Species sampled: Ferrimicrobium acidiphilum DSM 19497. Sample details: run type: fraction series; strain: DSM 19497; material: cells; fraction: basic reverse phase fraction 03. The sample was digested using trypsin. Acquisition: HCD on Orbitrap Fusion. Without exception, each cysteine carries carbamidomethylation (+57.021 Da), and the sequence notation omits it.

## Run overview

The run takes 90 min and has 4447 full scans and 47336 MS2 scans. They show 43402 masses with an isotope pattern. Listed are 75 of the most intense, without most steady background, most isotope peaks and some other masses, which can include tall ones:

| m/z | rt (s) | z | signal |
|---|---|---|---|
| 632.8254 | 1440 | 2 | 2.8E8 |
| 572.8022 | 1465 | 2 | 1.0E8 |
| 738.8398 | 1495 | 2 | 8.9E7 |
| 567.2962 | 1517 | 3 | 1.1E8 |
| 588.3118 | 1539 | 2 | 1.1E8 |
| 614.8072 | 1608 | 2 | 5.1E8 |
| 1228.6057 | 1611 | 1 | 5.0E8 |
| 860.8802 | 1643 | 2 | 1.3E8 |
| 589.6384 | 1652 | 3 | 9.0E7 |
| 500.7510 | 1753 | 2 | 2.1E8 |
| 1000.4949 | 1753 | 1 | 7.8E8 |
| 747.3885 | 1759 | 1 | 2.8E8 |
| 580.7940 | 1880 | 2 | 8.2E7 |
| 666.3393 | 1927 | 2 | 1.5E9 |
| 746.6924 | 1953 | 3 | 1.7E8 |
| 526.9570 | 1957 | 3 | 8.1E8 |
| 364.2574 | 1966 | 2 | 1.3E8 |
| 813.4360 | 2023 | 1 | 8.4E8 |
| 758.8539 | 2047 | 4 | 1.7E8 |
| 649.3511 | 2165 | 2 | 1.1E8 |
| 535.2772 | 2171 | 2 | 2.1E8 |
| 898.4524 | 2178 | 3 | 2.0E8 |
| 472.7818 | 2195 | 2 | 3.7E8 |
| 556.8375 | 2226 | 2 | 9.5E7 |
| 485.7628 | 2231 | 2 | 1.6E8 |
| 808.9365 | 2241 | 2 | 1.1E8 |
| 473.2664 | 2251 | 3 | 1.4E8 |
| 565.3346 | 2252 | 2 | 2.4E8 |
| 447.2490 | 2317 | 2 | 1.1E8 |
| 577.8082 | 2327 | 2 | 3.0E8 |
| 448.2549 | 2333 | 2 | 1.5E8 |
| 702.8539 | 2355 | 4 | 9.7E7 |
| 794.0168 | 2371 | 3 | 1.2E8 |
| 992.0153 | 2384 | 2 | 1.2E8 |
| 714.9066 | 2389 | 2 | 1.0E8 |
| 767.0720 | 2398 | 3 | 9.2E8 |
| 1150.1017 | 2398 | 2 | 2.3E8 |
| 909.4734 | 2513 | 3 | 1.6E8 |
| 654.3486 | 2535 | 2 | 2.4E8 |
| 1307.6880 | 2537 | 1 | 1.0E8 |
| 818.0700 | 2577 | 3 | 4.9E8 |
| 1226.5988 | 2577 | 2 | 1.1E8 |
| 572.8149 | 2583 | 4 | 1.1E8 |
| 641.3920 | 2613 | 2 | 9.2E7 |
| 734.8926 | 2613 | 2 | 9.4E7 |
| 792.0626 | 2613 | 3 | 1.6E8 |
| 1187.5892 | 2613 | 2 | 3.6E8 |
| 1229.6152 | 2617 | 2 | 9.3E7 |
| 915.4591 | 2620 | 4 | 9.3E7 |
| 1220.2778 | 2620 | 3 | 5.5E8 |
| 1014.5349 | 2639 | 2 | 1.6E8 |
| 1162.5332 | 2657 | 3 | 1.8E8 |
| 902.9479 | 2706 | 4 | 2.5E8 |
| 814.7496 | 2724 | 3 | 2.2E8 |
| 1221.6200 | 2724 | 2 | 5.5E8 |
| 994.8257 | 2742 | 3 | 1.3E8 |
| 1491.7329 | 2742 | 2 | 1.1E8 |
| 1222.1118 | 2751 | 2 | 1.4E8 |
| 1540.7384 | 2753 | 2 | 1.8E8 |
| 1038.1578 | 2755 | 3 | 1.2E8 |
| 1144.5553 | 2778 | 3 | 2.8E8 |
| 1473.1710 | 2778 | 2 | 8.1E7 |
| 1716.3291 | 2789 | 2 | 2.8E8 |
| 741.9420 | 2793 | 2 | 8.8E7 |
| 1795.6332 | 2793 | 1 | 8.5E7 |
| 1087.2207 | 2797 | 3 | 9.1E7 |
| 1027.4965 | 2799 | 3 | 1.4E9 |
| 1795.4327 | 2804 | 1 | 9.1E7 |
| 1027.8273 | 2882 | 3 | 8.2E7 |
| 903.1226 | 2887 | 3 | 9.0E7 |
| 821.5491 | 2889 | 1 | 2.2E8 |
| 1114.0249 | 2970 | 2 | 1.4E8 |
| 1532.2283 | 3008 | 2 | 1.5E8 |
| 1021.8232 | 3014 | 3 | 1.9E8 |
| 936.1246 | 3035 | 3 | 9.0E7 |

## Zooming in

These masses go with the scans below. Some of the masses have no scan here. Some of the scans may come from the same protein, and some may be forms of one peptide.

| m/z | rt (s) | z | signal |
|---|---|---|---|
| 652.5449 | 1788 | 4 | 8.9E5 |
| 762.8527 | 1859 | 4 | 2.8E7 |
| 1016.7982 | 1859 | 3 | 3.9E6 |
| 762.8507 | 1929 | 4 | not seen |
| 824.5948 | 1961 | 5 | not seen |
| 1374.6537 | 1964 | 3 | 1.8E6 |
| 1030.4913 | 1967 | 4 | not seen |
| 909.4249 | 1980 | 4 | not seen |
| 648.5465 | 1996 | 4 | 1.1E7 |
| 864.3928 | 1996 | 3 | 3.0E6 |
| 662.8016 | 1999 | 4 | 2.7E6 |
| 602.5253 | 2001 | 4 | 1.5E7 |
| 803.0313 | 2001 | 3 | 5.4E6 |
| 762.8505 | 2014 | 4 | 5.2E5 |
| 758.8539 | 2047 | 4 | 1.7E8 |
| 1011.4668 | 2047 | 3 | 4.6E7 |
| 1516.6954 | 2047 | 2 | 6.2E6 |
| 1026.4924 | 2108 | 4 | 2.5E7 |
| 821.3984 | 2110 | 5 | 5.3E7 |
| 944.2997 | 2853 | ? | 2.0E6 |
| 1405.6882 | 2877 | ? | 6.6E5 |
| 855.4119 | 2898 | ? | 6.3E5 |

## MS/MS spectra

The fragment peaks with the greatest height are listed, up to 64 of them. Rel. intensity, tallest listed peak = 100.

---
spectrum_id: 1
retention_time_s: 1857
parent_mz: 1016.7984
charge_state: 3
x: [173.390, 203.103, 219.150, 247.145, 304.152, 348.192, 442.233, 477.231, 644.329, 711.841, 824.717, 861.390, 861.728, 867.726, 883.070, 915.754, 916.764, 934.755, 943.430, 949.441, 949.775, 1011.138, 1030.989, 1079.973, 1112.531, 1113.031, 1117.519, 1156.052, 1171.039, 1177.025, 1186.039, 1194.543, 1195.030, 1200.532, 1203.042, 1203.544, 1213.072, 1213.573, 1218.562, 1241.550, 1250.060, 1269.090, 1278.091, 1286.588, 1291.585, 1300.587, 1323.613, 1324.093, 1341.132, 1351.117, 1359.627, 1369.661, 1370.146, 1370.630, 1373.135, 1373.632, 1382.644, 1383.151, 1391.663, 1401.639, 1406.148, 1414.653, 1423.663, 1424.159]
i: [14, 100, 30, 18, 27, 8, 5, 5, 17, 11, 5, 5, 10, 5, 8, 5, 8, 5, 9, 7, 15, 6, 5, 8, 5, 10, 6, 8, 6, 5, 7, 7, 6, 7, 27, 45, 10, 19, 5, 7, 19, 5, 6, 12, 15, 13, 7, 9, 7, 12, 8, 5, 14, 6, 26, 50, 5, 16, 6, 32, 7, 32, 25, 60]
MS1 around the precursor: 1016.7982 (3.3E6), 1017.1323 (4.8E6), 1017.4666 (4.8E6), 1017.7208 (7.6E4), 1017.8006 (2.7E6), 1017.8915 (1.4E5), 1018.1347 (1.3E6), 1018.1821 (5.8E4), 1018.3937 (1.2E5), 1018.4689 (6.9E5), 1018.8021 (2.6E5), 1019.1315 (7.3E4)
Proposed sequence: FVTEM[Oxidation]NSYAQSLGLHHTHYGDPSGVTPS, probability 90%
Protein: D-alanyl-D-alanine carboxypeptidase (FEAC_08450, A0A0D8FWD0)
Marked peaks:
203.10: y2
1424.16: b26²⁺ M+1
1373.63: b25²⁺ M+1
1203.54: b21²⁺ M+1
1401.64: y26²⁺
1414.65: b26-H2O²⁺
219.15: a2
304.15: y3
1203.04: b21²⁺
1373.14: b25²⁺
1423.66: b26²⁺
1213.57: y23²⁺ M+1
247.15: b2
644.33: y7
1286.59: y24²⁺
1351.12: y25²⁺
1213.07: y23²⁺
1113.03: y21²⁺ M+1
1156.05: y22²⁺
348.19: b3
1323.61: b24²⁺
1194.54: b21-NH3²⁺
1011.14: precursor-NH3³⁺
1278.09: y24-NH3²⁺
1112.53: y21²⁺
442.23: y5-H2O
477.23: b4
1030.99: y20²⁺
934.76: y26³⁺

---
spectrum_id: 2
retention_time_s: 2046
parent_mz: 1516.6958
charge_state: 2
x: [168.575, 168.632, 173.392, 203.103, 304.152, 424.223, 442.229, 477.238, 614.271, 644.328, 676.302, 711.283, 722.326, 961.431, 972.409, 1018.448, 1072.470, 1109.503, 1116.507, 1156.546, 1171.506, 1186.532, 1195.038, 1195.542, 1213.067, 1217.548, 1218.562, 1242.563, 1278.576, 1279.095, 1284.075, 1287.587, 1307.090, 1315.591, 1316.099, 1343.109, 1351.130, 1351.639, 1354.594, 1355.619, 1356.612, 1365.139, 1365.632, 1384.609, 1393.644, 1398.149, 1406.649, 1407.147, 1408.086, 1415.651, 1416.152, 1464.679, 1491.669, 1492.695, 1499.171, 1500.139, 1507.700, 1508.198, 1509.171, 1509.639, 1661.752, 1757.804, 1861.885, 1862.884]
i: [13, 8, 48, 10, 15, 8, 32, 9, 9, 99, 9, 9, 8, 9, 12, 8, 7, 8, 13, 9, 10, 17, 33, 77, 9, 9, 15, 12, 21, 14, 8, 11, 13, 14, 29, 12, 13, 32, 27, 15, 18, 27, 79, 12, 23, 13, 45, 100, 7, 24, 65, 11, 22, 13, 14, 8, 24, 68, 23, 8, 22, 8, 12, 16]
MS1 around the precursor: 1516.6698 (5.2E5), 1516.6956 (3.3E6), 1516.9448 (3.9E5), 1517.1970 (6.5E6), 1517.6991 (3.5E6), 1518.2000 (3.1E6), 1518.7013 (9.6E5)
Against scan 1, this peptide measures about 16.00 Da lighter. Recurring here: that scan's b4, y2, y3, y7 and y23²⁺. Shifted by that mass, divided by the ion's charge: that scan's b21²⁺ to 1195.04, b24²⁺ to 1315.59, b25²⁺ to 1365.14, b26²⁺ to 1415.65, y24²⁺ to 1278.58.
Proposed sequence: FVTEMNSYAQSLGLHHTHYGDPSGVTPS, probability 99%
Protein: D-alanyl-D-alanine carboxypeptidase (FEAC_08450, A0A0D8FWD0)
Marked peaks:
1407.15: b26-NH3²⁺
644.33: y7
1365.63: b25²⁺ M+1
1195.54: b21²⁺ M+1
1508.20: precursor-NH3²⁺
1416.15: b26²⁺ M+1
1406.65: b26-H2O²⁺
1195.04: b21²⁺
442.23: y5-H2O
1316.10: b24²⁺ M+1
1365.14: b25²⁺
1354.59: y13
1415.65: b26²⁺
1507.70: precursor-H2O²⁺
1393.64: y26²⁺
1661.75: y16
1491.67: y14
1278.58: y24²⁺
1356.61: b25-NH3²⁺
1186.53: b21-NH3²⁺
1862.88: y18 M+1
304.15: y3
1315.59: b24²⁺
1116.51: y11
1307.09: b24-NH3²⁺
1861.89: y18
1343.11: y25²⁺
1384.61: y26-H2O²⁺
972.41: b8
203.10: y2
1171.51: b10
1213.07: y23²⁺
477.24: b4
1217.55: y12
961.43: y10-H2O
722.33: b6

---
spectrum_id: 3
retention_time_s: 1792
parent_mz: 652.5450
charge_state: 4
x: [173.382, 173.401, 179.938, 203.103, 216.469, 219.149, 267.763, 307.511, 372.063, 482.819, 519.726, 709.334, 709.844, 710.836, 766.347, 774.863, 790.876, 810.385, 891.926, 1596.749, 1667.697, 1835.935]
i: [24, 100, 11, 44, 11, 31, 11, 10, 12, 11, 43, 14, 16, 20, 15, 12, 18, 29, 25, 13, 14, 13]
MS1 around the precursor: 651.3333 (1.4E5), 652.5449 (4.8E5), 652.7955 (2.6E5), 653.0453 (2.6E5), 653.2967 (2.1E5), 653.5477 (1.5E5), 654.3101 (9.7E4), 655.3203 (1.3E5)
Against scan 1, this peptide measures about 441.22 Da lighter. Shared peaks include scan 1's y2. Moved by the same mass, divided by the ion's charge: that scan's y20²⁺ to 810.39 (y15²⁺ here), y21²⁺ to 891.93 (y16²⁺ here).
Proposed sequence: FVTEM[Oxidation]NSYAQSLGLHHTHYGDPS, probability 60%
Protein: D-alanyl-D-alanine carboxypeptidase (FEAC_08450, A0A0D8FWD0), if the peptide is right
Marked peaks:
203.10: y2
219.15: a2
810.39: y15²⁺
891.93: y16²⁺
710.84: y13²⁺
766.35: y14-NH3²⁺
774.86: y14²⁺

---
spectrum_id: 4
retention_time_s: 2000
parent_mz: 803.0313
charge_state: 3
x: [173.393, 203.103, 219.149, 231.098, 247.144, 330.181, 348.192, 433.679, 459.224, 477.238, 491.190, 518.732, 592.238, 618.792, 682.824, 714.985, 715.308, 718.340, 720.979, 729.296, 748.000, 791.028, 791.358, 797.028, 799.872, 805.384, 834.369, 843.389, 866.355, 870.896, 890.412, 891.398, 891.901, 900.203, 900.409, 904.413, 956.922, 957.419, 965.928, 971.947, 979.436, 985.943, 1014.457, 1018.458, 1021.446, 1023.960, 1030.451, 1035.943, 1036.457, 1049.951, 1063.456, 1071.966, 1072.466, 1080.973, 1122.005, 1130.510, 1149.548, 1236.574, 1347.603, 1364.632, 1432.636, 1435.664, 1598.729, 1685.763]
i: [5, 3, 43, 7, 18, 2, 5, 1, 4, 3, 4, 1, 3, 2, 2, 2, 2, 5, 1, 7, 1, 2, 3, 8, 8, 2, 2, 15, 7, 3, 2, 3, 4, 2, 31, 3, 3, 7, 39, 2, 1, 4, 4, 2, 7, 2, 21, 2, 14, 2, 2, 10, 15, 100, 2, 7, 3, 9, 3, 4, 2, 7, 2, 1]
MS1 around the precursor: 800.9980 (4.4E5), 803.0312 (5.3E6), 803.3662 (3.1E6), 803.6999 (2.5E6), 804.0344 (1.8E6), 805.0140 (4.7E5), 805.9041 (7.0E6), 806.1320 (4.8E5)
Compared with scan 2, this peptide measures about 625.30 Da lighter. Recurring here: scan 2's b4. Shifted by that mass: scan 2's y11 to 491.19 (y4 here), y12 to 592.24 (y5 here), y13 to 729.30 (y6 here), y14 to 866.36 (y7 here), y16 to 1036.46 (y9 here).
Proposed sequence: FVTEMNSYAQSLGLHHTHYGD, probability 99%
Protein: D-alanyl-D-alanine carboxypeptidase (FEAC_08450, A0A0D8FWD0)
Marked peaks:
1080.97: y19²⁺
219.15: a2
965.93: y17²⁺
900.41: y16²⁺
1030.45: y18²⁺
247.14: b2
1072.47: y19-NH3²⁺
843.39: y15²⁺
1036.46: y9
1071.97: y19-H2O²⁺
1236.57: y11
799.87: y14²⁺
797.03: precursor-H2O³⁺
957.42: y17-NH3²⁺
1435.66: y13
866.36: y7
729.30: y6
231.10: int. TE
1021.45: y18-H2O²⁺
1130.51: y20²⁺
718.34: y13²⁺
348.19: b3
1364.63: y12
891.90: y16-NH3²⁺
491.19: y4
459.22: b4-H2O
592.24: y5
203.10: int. TE-CO
1347.60: y12-NH3
1149.55: y10
791.36: y14-NH3²⁺
891.40: y16-H2O²⁺
477.24: b4
956.92: y17-H2O²⁺
1598.73: y14
682.82: y12²⁺
330.18: b3-H2O
1018.46: y9-H2O
618.79: y11²⁺
1122.01: y20-NH3²⁺
1685.76: y15
979.44: y8
433.68: y7²⁺
518.73: y9²⁺

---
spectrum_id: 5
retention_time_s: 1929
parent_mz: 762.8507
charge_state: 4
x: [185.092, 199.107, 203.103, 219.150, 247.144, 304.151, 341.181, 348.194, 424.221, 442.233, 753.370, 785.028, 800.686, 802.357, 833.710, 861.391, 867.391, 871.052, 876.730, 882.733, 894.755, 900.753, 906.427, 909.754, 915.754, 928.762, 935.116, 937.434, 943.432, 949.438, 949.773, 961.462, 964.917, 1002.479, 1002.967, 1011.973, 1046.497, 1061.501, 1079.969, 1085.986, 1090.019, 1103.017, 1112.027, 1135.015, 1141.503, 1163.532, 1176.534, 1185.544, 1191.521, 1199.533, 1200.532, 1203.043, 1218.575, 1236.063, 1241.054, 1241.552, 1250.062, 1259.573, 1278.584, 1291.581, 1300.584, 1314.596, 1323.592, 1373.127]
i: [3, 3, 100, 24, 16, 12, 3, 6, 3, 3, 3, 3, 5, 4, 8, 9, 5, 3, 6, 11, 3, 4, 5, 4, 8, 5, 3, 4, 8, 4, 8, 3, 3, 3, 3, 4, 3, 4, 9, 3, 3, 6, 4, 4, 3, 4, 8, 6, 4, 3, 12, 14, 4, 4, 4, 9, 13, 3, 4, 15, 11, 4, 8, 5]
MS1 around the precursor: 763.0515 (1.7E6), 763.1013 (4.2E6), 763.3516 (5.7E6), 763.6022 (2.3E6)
Same neutral mass as scan 1, in a different charge state. Recurring here: that scan's b2, b3, b21²⁺, b24²⁺, b25²⁺, y2 and y3.
Proposed sequence: FVTEM[Oxidation]NSYAQSLGLHHTHYGDPSGVTPS, probability 55%
Protein: D-alanyl-D-alanine carboxypeptidase (FEAC_08450, A0A0D8FWD0), if the peptide is right
Marked peaks:
203.10: y2
219.15: a2
247.14: b2
1203.04: b21²⁺
304.15: y3
882.73: b24³⁺
949.77: b26³⁺ M+1
915.75: b25³⁺
1323.59: b24²⁺
348.19: b3
1373.13: b25²⁺
949.44: b26³⁺
1314.60: b24-H2O²⁺
802.36: b21³⁺
199.11: int. TP
442.23: y5-H2O
185.09: y2-H2O
1199.53: y12-H2O
341.18: int. PSGV

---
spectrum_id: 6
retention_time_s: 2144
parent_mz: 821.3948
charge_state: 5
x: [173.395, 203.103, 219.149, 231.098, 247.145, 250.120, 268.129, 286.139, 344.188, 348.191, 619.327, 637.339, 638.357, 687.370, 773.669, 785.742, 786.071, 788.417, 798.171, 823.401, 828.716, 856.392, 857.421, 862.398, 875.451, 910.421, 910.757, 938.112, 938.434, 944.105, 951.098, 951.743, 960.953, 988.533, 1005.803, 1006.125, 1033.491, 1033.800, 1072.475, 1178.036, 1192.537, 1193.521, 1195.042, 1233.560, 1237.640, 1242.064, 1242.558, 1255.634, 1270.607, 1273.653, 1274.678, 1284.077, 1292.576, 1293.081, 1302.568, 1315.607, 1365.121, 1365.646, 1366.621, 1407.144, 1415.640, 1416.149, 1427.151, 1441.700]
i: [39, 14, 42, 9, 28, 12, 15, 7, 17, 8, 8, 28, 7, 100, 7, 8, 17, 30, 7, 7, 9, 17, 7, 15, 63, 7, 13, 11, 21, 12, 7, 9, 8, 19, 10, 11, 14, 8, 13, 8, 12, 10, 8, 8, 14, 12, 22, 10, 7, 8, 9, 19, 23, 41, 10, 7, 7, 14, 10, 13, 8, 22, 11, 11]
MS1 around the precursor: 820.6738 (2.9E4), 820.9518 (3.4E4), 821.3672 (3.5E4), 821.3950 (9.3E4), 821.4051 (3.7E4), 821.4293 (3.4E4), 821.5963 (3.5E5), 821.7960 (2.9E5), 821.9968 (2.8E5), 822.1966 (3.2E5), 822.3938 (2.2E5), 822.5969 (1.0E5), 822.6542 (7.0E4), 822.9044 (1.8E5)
Compared with scan 2, the neutral mass is about 1070.56 Da heavier. Shared peaks include scan 2's b21²⁺, b24²⁺, b25²⁺ and b26²⁺.
Proposed sequence: FVTEMNSYAQSLGLHHTHYGDPSGVTPSTLSTPSDQLK, probability 90%
Protein: D-alanyl-D-alanine carboxypeptidase (FEAC_08450, A0A0D8FWD0)
Marked peaks:
687.37: y6
875.45: y8
219.15: a2
788.42: y7
637.34: y12²⁺
247.15: b2
1416.15: b26²⁺ M+1
988.53: y9
344.19: y6²⁺
268.13: int. TPS-H2O
203.10: int. TE-CO
1407.14: b26-NH3²⁺
910.76: b25³⁺ M+1
944.11: b26³⁺
231.10: int. TE
1195.04: b21²⁺
348.19: b3
1415.64: b26²⁺
286.14: int. TPS
1365.12: b25²⁺
910.42: b25³⁺
1315.61: b24²⁺

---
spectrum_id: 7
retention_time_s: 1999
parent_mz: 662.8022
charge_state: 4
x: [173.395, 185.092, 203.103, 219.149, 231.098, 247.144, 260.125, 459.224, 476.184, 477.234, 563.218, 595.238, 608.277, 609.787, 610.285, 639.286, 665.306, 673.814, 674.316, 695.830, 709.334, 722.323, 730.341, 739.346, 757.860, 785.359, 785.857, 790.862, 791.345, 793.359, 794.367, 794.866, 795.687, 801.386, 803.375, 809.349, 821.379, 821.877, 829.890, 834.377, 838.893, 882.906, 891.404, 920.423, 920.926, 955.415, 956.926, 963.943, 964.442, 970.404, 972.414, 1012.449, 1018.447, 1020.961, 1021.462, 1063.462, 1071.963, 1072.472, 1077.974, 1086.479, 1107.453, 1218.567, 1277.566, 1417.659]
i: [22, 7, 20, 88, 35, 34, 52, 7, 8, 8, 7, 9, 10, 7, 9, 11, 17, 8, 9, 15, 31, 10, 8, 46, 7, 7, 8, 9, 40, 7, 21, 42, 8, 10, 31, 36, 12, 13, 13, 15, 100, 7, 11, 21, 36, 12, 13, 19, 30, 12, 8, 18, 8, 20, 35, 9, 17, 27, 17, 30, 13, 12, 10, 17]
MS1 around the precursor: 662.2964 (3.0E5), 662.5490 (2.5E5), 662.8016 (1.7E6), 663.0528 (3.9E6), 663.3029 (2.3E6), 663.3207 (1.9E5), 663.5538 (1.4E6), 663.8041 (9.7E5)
Against scan 4, this peptide measures about 241.11 Da heavier. The two peak together, so the shorter may have broken off the longer in the ion source. Recurring here: scan 4's b2 and b4. Moved by the same mass, divided by the ion's charge: scan 4's y6 to 970.40 (y9 here), y7 to 1107.45 (y10 here), y9 to 1277.57 (y12 here), y9²⁺ to 639.29 (y12²⁺ here), y11²⁺ to 739.35 (y14²⁺ here).
Proposed sequence: FVTEMNSYAQSLGLHHTHYGDPSG, probability 99%
Protein: D-alanyl-D-alanine carboxypeptidase (FEAC_08450, A0A0D8FWD0)
Marked peaks:
838.89: y16²⁺
219.15: a2
260.13: y3
739.35: y14²⁺
794.87: y15-NH3²⁺
791.35: b7-H2O
809.35: b7
920.93: y17²⁺ M+1
231.10: int. TE
1021.46: y19²⁺ M+1
247.14: b2
803.38: y15²⁺
964.44: y18²⁺ M+1
1086.48: y20²⁺
920.42: y17²⁺
794.37: y15-H2O²⁺
1020.96: y19²⁺
203.10: int. TE-CO
963.94: y18²⁺
1012.45: y19-NH3²⁺
1077.97: y20-NH3²⁺
834.38: y23³⁺
695.83: y13²⁺
829.89: y16-H2O²⁺
1107.45: y10
970.40: y9
639.29: y12²⁺
722.32: b6
608.28: b5
1277.57: y12
595.24: y6
972.41: b8
477.23: b4
730.34: y14-H2O²⁺
476.18: int. TEMN
185.09: int. PS
459.22: b4-H2O

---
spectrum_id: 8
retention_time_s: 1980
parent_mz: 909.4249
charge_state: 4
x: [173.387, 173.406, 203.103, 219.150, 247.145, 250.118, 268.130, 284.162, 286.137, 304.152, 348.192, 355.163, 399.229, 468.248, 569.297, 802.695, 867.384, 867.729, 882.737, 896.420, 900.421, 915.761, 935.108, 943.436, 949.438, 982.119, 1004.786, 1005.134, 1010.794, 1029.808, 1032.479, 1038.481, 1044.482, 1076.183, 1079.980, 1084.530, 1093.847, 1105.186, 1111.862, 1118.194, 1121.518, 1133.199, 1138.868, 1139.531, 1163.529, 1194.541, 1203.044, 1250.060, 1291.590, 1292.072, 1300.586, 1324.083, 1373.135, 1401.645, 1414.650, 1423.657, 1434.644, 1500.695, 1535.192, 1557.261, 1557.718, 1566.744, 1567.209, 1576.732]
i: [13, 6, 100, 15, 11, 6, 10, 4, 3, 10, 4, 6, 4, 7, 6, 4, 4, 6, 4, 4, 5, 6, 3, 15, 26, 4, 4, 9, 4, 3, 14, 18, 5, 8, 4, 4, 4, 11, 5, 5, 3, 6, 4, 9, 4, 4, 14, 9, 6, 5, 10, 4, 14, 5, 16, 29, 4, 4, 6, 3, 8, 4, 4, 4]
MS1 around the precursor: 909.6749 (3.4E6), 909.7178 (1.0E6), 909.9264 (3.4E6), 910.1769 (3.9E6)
Relative to scan 1, this peptide measures about 586.30 Da heavier. Recurring here: that scan's b2, b3, b21²⁺, b25²⁺, b26²⁺, y2 and y3.
Proposed sequence: FVTEM[Oxidation]NSYAQSLGLHHTHYGDPSGVTPSTLSTPS, probability 80%
Protein: D-alanyl-D-alanine carboxypeptidase (FEAC_08450, A0A0D8FWD0), if the peptide is right
Marked peaks:
203.10: y2
1423.66: b26²⁺
949.44: b26³⁺
1414.65: b26-H2O²⁺
219.15: a2
1203.04: b21²⁺
1373.14: b25²⁺
247.15: b2
304.15: y3
1557.72: b14
915.76: b25³⁺
1044.48: b29³⁺
1010.79: b28³⁺
348.19: b3
1194.54: b21-NH3²⁺
399.23: int. PSTL
882.74: b24³⁺
286.14: y3-H2O

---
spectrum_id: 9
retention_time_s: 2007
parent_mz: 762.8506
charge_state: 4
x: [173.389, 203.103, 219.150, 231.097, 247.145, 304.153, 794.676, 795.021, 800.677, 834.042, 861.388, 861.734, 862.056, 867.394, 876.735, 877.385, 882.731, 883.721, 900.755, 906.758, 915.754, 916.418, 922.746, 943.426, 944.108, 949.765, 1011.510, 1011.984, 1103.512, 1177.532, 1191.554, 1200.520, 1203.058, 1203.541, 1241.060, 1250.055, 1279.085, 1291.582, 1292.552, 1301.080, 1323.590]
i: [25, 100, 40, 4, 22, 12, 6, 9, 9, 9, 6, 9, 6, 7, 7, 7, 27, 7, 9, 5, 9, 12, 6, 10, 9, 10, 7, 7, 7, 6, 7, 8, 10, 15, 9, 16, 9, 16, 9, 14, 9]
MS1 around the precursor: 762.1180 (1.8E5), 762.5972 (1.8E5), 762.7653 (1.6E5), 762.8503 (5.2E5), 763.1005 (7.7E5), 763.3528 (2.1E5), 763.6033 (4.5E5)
The same neutral mass as scan 1, at another charge, but 2 min later. Recurring here: scan 1's b2, b24²⁺, y2 and y3.
Proposed sequence: FVTEM[Oxidation]NSYAQSLGLHHTHYGDPSGVTPS, probability 55%
Protein: D-alanyl-D-alanine carboxypeptidase (FEAC_08450, A0A0D8FWD0), if the peptide is right
Marked peaks:
203.10: y2
219.15: a2
882.73: b24³⁺
247.15: b2
304.15: y3
916.42: b16²⁺
1323.59: b24²⁺
915.75: b25³⁺
1103.51: y21-H2O²⁺
231.10: int. TE

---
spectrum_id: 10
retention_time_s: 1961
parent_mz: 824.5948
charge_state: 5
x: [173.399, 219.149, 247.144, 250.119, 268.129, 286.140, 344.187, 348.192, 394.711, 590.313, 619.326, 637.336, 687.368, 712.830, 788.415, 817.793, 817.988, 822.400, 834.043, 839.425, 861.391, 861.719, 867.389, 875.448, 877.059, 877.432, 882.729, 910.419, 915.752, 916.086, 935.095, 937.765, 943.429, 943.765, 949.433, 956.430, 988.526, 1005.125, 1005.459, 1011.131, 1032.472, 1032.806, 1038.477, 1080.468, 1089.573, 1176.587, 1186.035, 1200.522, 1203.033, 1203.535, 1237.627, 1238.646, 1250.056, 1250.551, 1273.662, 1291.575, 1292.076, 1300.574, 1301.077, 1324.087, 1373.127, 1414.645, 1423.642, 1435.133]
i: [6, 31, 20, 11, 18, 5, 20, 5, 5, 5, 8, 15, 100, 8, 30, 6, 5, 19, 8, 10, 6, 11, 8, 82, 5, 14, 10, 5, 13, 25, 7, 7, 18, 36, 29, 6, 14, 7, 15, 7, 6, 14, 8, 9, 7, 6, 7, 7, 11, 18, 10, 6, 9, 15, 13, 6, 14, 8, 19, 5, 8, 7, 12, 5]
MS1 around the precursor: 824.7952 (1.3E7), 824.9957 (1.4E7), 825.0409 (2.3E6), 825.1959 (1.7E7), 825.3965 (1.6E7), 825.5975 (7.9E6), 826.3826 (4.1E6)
Against scan 6, the neutral mass is about 16.00 Da heavier. The peaks in common include scan 6's b2, b3, y6, y6²⁺, y7, y8, y9 and y12²⁺. Moved by the same mass, divided by the ion's charge: that scan's b21²⁺ to 1203.03, b25²⁺ to 1373.13, b25³⁺ to 915.75, b26²⁺ to 1423.64, b26³⁺ to 949.43.
Proposed sequence: FVTEM[Oxidation]NSYAQSLGLHHTHYGDPSGVTPSTLSTPSDQLK, probability 90%
Protein: D-alanyl-D-alanine carboxypeptidase (FEAC_08450, A0A0D8FWD0)
Marked peaks:
687.37: y6
875.45: y8
219.15: a2
788.42: y7
949.43: b26³⁺
916.09: b25³⁺ M+1
344.19: y6²⁺
247.14: b2
268.13: int. TPS-H2O
1203.54: b21²⁺ M+1
637.34: y12²⁺
988.53: y9
915.75: b25³⁺
1273.66: y12
1423.64: b26²⁺
1203.03: b21²⁺
882.73: b24³⁺
1373.13: b25²⁺
1414.65: b26-H2O²⁺
1089.57: y10
348.19: b3
394.71: y7²⁺
590.31: y5
286.14: int. TPS

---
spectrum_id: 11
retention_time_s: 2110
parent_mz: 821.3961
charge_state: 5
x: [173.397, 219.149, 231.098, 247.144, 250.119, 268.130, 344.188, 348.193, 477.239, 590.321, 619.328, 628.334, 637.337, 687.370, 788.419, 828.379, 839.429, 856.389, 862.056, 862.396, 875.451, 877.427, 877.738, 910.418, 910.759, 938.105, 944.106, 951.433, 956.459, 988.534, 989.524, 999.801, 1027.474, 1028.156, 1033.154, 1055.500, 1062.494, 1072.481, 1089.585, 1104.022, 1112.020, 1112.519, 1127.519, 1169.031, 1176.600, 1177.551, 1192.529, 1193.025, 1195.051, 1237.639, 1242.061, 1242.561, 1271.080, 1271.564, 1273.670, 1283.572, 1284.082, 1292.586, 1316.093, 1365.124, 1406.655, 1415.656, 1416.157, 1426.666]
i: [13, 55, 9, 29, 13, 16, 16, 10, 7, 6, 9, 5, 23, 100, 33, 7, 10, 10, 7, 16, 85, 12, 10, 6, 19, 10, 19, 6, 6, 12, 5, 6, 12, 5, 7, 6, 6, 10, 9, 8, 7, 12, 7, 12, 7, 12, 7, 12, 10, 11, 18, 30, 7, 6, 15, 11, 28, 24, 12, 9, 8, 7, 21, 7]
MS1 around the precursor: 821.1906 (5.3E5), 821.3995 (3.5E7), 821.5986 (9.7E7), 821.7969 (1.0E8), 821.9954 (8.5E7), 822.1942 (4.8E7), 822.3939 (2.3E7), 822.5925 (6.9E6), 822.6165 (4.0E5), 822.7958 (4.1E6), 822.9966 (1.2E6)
Same precursor as scan 6. The peaks in common include scan 6's b26²⁺, b26³⁺, y6, y6²⁺, y7, y8, y9 and y12²⁺.
Proposed sequence: FVTEMNSYAQSLGLHHTHYGDPSGVTPSTLSTPSDQLK, probability 90%
Protein: D-alanyl-D-alanine carboxypeptidase (FEAC_08450, A0A0D8FWD0)
Marked peaks:
687.37: y6
875.45: y8
219.15: a2
788.42: y7
247.14: b2
637.34: y12²⁺
1416.16: b26²⁺ M+1
944.11: b26³⁺
910.76: b25³⁺ M+1
344.19: y6²⁺
1273.67: y12
1027.47: b18²⁺
988.53: y9
1195.05: b21²⁺
348.19: b3
231.10: int. TE
1089.59: y10
1365.12: b25²⁺
1406.66: b26-H2O²⁺
477.24: b4
1176.60: y11
1415.66: b26²⁺
910.42: b25³⁺
590.32: y5
628.33: y12-H2O²⁺

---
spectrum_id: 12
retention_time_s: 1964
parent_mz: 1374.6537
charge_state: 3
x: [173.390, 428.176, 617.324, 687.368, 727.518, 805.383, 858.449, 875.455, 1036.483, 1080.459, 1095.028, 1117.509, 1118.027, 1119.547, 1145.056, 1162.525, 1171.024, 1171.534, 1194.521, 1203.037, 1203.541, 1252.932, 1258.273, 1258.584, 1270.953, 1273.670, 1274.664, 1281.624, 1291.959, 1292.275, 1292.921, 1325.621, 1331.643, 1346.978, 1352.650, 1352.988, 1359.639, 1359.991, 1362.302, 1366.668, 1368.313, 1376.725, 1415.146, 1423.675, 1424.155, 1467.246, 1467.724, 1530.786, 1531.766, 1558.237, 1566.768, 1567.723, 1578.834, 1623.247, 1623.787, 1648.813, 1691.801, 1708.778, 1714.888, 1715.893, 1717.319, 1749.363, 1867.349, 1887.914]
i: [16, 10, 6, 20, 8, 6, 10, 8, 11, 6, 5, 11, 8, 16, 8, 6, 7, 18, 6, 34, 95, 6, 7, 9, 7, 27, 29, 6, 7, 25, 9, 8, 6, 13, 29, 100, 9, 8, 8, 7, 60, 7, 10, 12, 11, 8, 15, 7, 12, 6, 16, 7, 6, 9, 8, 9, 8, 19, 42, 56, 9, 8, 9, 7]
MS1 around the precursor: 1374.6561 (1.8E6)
Proposed sequence: FVTEM[Oxidation]NSYAQ[Deamidated]SLGLHHTHYGDPSGVTPSTLSTPSDQLK as its M+2 isotope, probability 70%; else FVTEM[Oxidation]NSYAQSLGLHHTHYGDPSGVTPSTLSTPSDQLK as its M+3 isotope, probability 10%; else FVTEM[Oxidation]N[Deamidated]SYAQSLGLHHTHYGDPSGVTPSTLSTPSDQLK as its M+2 isotope, probability 10%
Protein: D-alanyl-D-alanine carboxypeptidase (FEAC_08450, A0A0D8FWD0)
Marked peaks (first sequence):
1352.99: precursor-CH4SO³⁺ M+1
1203.54: b21²⁺
1368.31: precursor-NH3³⁺
1715.89: y17 M+1
1714.89: y17
1274.66: y12 M+1
1352.65: precursor-CH4SO³⁺
1273.67: y12
687.37: y6
1708.78: b32-NH3²⁺
1566.77: y30²⁺
1424.16: b26²⁺
1117.51: b19²⁺
428.18: int. PSDQ
1415.15: b26-H2O²⁺
1717.32: b32²⁺
1623.25: b30²⁺
1691.80: y32²⁺
875.46: y8
1366.67: y26²⁺
1530.79: y15
1281.62: y24²⁺
1194.52: b21-H2O²⁺
1558.24: y30-NH3²⁺

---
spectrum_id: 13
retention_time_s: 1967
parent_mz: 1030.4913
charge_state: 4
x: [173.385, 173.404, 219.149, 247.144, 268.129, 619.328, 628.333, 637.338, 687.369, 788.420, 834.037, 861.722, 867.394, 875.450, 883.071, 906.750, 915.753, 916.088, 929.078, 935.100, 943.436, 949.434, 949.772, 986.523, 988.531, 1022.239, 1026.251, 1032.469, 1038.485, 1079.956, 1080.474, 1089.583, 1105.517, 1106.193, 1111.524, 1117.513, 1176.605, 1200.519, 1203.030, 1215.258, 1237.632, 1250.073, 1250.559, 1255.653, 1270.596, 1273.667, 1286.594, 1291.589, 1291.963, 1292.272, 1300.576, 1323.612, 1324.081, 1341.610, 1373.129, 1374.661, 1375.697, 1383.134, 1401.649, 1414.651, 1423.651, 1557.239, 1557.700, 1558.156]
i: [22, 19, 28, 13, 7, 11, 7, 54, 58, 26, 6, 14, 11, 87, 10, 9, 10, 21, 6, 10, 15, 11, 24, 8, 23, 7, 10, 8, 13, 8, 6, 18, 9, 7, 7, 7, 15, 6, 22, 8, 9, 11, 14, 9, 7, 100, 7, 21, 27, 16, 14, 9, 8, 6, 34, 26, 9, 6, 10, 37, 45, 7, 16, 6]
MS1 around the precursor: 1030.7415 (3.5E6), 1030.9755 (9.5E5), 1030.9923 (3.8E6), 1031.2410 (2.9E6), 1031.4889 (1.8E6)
The same neutral mass as scan 10, at another charge and at about the same time. Recurring here: scan 10's b26³⁺, y6, y7, y8, y9, y10, y12 and y12²⁺.
Proposed sequence: FVTEM[Oxidation]NSYAQSLGLHHTHYGDPSGVTPSTLSTPSDQLK, probability 90%
Protein: D-alanyl-D-alanine carboxypeptidase (FEAC_08450, A0A0D8FWD0)
Marked peaks:
1273.67: y12
875.45: y8
687.37: y6
637.34: y12²⁺
1423.65: b26²⁺
1414.65: b26-H2O²⁺
1373.13: b25²⁺
219.15: a2
788.42: y7
949.77: b26³⁺ M+1
988.53: y9
1203.03: b21²⁺
916.09: b25³⁺ M+1
1089.58: y10
1176.61: y11
247.14: b2
949.43: b26³⁺
915.75: b25³⁺
1026.25: precursor-NH3⁴⁺
1255.65: y12-H2O
628.33: y12-H2O²⁺

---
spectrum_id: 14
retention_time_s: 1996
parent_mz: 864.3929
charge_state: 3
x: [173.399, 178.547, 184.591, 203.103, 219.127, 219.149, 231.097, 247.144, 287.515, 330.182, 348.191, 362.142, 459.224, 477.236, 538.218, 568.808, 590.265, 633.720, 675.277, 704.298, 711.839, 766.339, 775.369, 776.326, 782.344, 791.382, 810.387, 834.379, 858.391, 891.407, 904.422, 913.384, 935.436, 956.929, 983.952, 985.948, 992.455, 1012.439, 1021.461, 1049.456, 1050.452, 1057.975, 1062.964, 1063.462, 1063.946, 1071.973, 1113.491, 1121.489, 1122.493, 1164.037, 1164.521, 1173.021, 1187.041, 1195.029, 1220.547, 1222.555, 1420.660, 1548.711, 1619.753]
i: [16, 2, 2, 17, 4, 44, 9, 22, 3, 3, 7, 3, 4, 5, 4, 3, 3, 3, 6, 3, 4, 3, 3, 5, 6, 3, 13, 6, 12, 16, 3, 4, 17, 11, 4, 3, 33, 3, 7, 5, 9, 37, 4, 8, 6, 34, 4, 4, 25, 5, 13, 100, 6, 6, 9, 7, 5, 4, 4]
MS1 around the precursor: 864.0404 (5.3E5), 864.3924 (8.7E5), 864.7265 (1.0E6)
Compared with scan 7, the neutral mass is about 57.02 Da lighter. The peaks in common include that scan's b2 and b4. Moved by the same mass: that scan's y3 to 203.10 (y2 here), y6 to 538.22 (y5 here), y9 to 913.38 (y8 here), y10 to 1050.45 (y9 here), y12 to 1220.55 (y11 here).
Proposed sequence: FVTEMNSYAQSLGLHHTHYGDPS, probability 99%
Protein: D-alanyl-D-alanine carboxypeptidase (FEAC_08450, A0A0D8FWD0)
Marked peaks:
1173.02: y21²⁺
219.15: a2
1057.98: y19²⁺
992.46: y18²⁺
1122.49: y20²⁺
247.14: b2
935.44: y17²⁺
203.10: y2
1164.52: y21-NH3²⁺
810.39: y15²⁺
858.39: precursor-H2O³⁺
1050.45: y9
1220.55: y11
231.10: int. TE
1222.56: y22²⁺
348.19: b3
782.34: y21³⁺
1195.03: b21²⁺
675.28: y6
1420.66: y13
776.33: y7
1049.46: y19-NH3²⁺
477.24: b4
1548.71: y14
983.95: y18-NH3²⁺
1619.75: y15
913.38: y8
1113.49: y20-H2O²⁺
538.22: y5
459.22: b4-H2O
330.18: b3-H2O
362.14: int. TEM
766.34: y14-NH3²⁺
590.27: b5-H2O
704.30: b6-H2O

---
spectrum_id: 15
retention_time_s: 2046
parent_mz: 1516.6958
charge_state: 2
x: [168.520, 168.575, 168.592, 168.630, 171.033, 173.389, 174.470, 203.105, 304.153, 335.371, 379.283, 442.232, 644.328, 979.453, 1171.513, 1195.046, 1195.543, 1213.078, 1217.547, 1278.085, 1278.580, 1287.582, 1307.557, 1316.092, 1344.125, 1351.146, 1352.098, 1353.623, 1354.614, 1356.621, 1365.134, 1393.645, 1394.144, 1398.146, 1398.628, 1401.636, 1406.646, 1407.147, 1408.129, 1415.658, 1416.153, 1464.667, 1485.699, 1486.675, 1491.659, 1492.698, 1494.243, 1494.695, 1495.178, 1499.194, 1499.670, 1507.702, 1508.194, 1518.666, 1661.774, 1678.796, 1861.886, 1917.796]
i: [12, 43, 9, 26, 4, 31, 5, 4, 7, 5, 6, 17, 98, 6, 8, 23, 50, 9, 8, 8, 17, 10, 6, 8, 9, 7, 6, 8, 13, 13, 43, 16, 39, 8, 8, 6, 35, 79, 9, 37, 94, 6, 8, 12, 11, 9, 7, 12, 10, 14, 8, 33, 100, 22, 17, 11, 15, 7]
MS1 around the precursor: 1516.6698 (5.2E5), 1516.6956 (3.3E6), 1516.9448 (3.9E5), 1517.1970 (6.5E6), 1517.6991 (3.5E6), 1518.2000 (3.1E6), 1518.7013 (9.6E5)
Same precursor as scan 2 and at about the same time. The peaks in common include that scan's y12, y13, y14, y16, y18, y23²⁺, y24²⁺ and y26²⁺.
Proposed sequence: FVTEMNSYAQSLGLHHTHYGDPSGVTPS, probability 90%
Protein: D-alanyl-D-alanine carboxypeptidase (FEAC_08450, A0A0D8FWD0)
Marked peaks:
1508.19: precursor-NH3²⁺
644.33: y7
1416.15: b26²⁺ M+1
1407.15: b26-NH3²⁺
1195.54: b21²⁺ M+1
1365.13: b25²⁺
1394.14: y26²⁺ M+1
1415.66: b26²⁺
1406.65: b26-H2O²⁺
1507.70: precursor-H2O²⁺
1195.05: b21²⁺
1278.58: y24²⁺
1661.77: y16
442.23: y5-H2O
1393.65: y26²⁺
1861.89: y18
1354.61: y13
1356.62: b25-NH3²⁺
1491.66: y14
1678.80: b15
1213.08: y23²⁺
1278.09: b23-H2O²⁺
1171.51: b10
1353.62: b12-H2O
1217.55: y12
304.15: y3
979.45: y10
203.11: y2

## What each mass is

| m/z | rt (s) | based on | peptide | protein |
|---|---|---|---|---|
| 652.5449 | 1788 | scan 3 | FVTEM[Oxidation]NSYAQSLGLHHTHYGDPS (uncertain) | D-alanyl-D-alanine carboxypeptidase (A0A0D8FWD0), if the peptide is right |
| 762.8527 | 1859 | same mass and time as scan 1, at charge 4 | FVTEM[Oxidation]NSYAQSLGLHHTHYGDPSGVTPS | D-alanyl-D-alanine carboxypeptidase (A0A0D8FWD0) |
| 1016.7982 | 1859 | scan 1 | FVTEM[Oxidation]NSYAQSLGLHHTHYGDPSGVTPS | D-alanyl-D-alanine carboxypeptidase (A0A0D8FWD0) |
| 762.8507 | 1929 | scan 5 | FVTEM[Oxidation]NSYAQSLGLHHTHYGDPSGVTPS (uncertain) | D-alanyl-D-alanine carboxypeptidase (A0A0D8FWD0), if the peptide is right |
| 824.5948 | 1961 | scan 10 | FVTEM[Oxidation]NSYAQSLGLHHTHYGDPSGVTPSTLSTPSDQLK | D-alanyl-D-alanine carboxypeptidase (A0A0D8FWD0) |
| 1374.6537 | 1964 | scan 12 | FVTEM[Oxidation]NSYAQ[Deamidated]SLGLHHTHYGDPSGVTPSTLSTPSDQLK as its M+2 isotope (uncertain) | D-alanyl-D-alanine carboxypeptidase (A0A0D8FWD0) |
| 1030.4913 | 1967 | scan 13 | FVTEM[Oxidation]NSYAQSLGLHHTHYGDPSGVTPSTLSTPSDQLK | D-alanyl-D-alanine carboxypeptidase (A0A0D8FWD0) |
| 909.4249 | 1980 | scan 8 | FVTEM[Oxidation]NSYAQSLGLHHTHYGDPSGVTPSTLSTPS (uncertain) | D-alanyl-D-alanine carboxypeptidase (A0A0D8FWD0), if the peptide is right |
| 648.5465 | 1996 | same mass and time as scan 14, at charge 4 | FVTEMNSYAQSLGLHHTHYGDPS | D-alanyl-D-alanine carboxypeptidase (A0A0D8FWD0) |
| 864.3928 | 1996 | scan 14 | FVTEMNSYAQSLGLHHTHYGDPS | D-alanyl-D-alanine carboxypeptidase (A0A0D8FWD0) |
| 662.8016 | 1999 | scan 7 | FVTEMNSYAQSLGLHHTHYGDPSG | D-alanyl-D-alanine carboxypeptidase (A0A0D8FWD0) |
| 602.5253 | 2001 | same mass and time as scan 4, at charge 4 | FVTEMNSYAQSLGLHHTHYGD | D-alanyl-D-alanine carboxypeptidase (A0A0D8FWD0) |
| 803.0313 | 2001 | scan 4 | FVTEMNSYAQSLGLHHTHYGD | D-alanyl-D-alanine carboxypeptidase (A0A0D8FWD0) |
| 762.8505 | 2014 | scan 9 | FVTEM[Oxidation]NSYAQSLGLHHTHYGDPSGVTPS (uncertain) | D-alanyl-D-alanine carboxypeptidase (A0A0D8FWD0), if the peptide is right |
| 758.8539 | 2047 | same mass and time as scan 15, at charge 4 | FVTEMNSYAQSLGLHHTHYGDPSGVTPS | D-alanyl-D-alanine carboxypeptidase (A0A0D8FWD0) |
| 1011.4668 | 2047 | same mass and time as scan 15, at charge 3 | FVTEMNSYAQSLGLHHTHYGDPSGVTPS | D-alanyl-D-alanine carboxypeptidase (A0A0D8FWD0) |
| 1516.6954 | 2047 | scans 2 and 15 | FVTEMNSYAQSLGLHHTHYGDPSGVTPS | D-alanyl-D-alanine carboxypeptidase (A0A0D8FWD0) |
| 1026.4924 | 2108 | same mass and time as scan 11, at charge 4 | FVTEMNSYAQSLGLHHTHYGDPSGVTPSTLSTPSDQLK | D-alanyl-D-alanine carboxypeptidase (A0A0D8FWD0) |
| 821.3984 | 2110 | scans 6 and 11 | FVTEMNSYAQSLGLHHTHYGDPSGVTPSTLSTPSDQLK | D-alanyl-D-alanine carboxypeptidase (A0A0D8FWD0) |
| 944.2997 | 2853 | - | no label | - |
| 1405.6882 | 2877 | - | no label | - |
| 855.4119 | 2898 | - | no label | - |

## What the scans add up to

- Scans 1, 2, 4, 6, 7, 10, 11, 12, 13, 14 and 15: 5 peptides of D-alanyl-D-alanine carboxypeptidase (FEAC_08450, A0A0D8FWD0). These scans cover residues 191-228 of its 421 residues. Scans 3, 5, 8 and 9 may belong here too.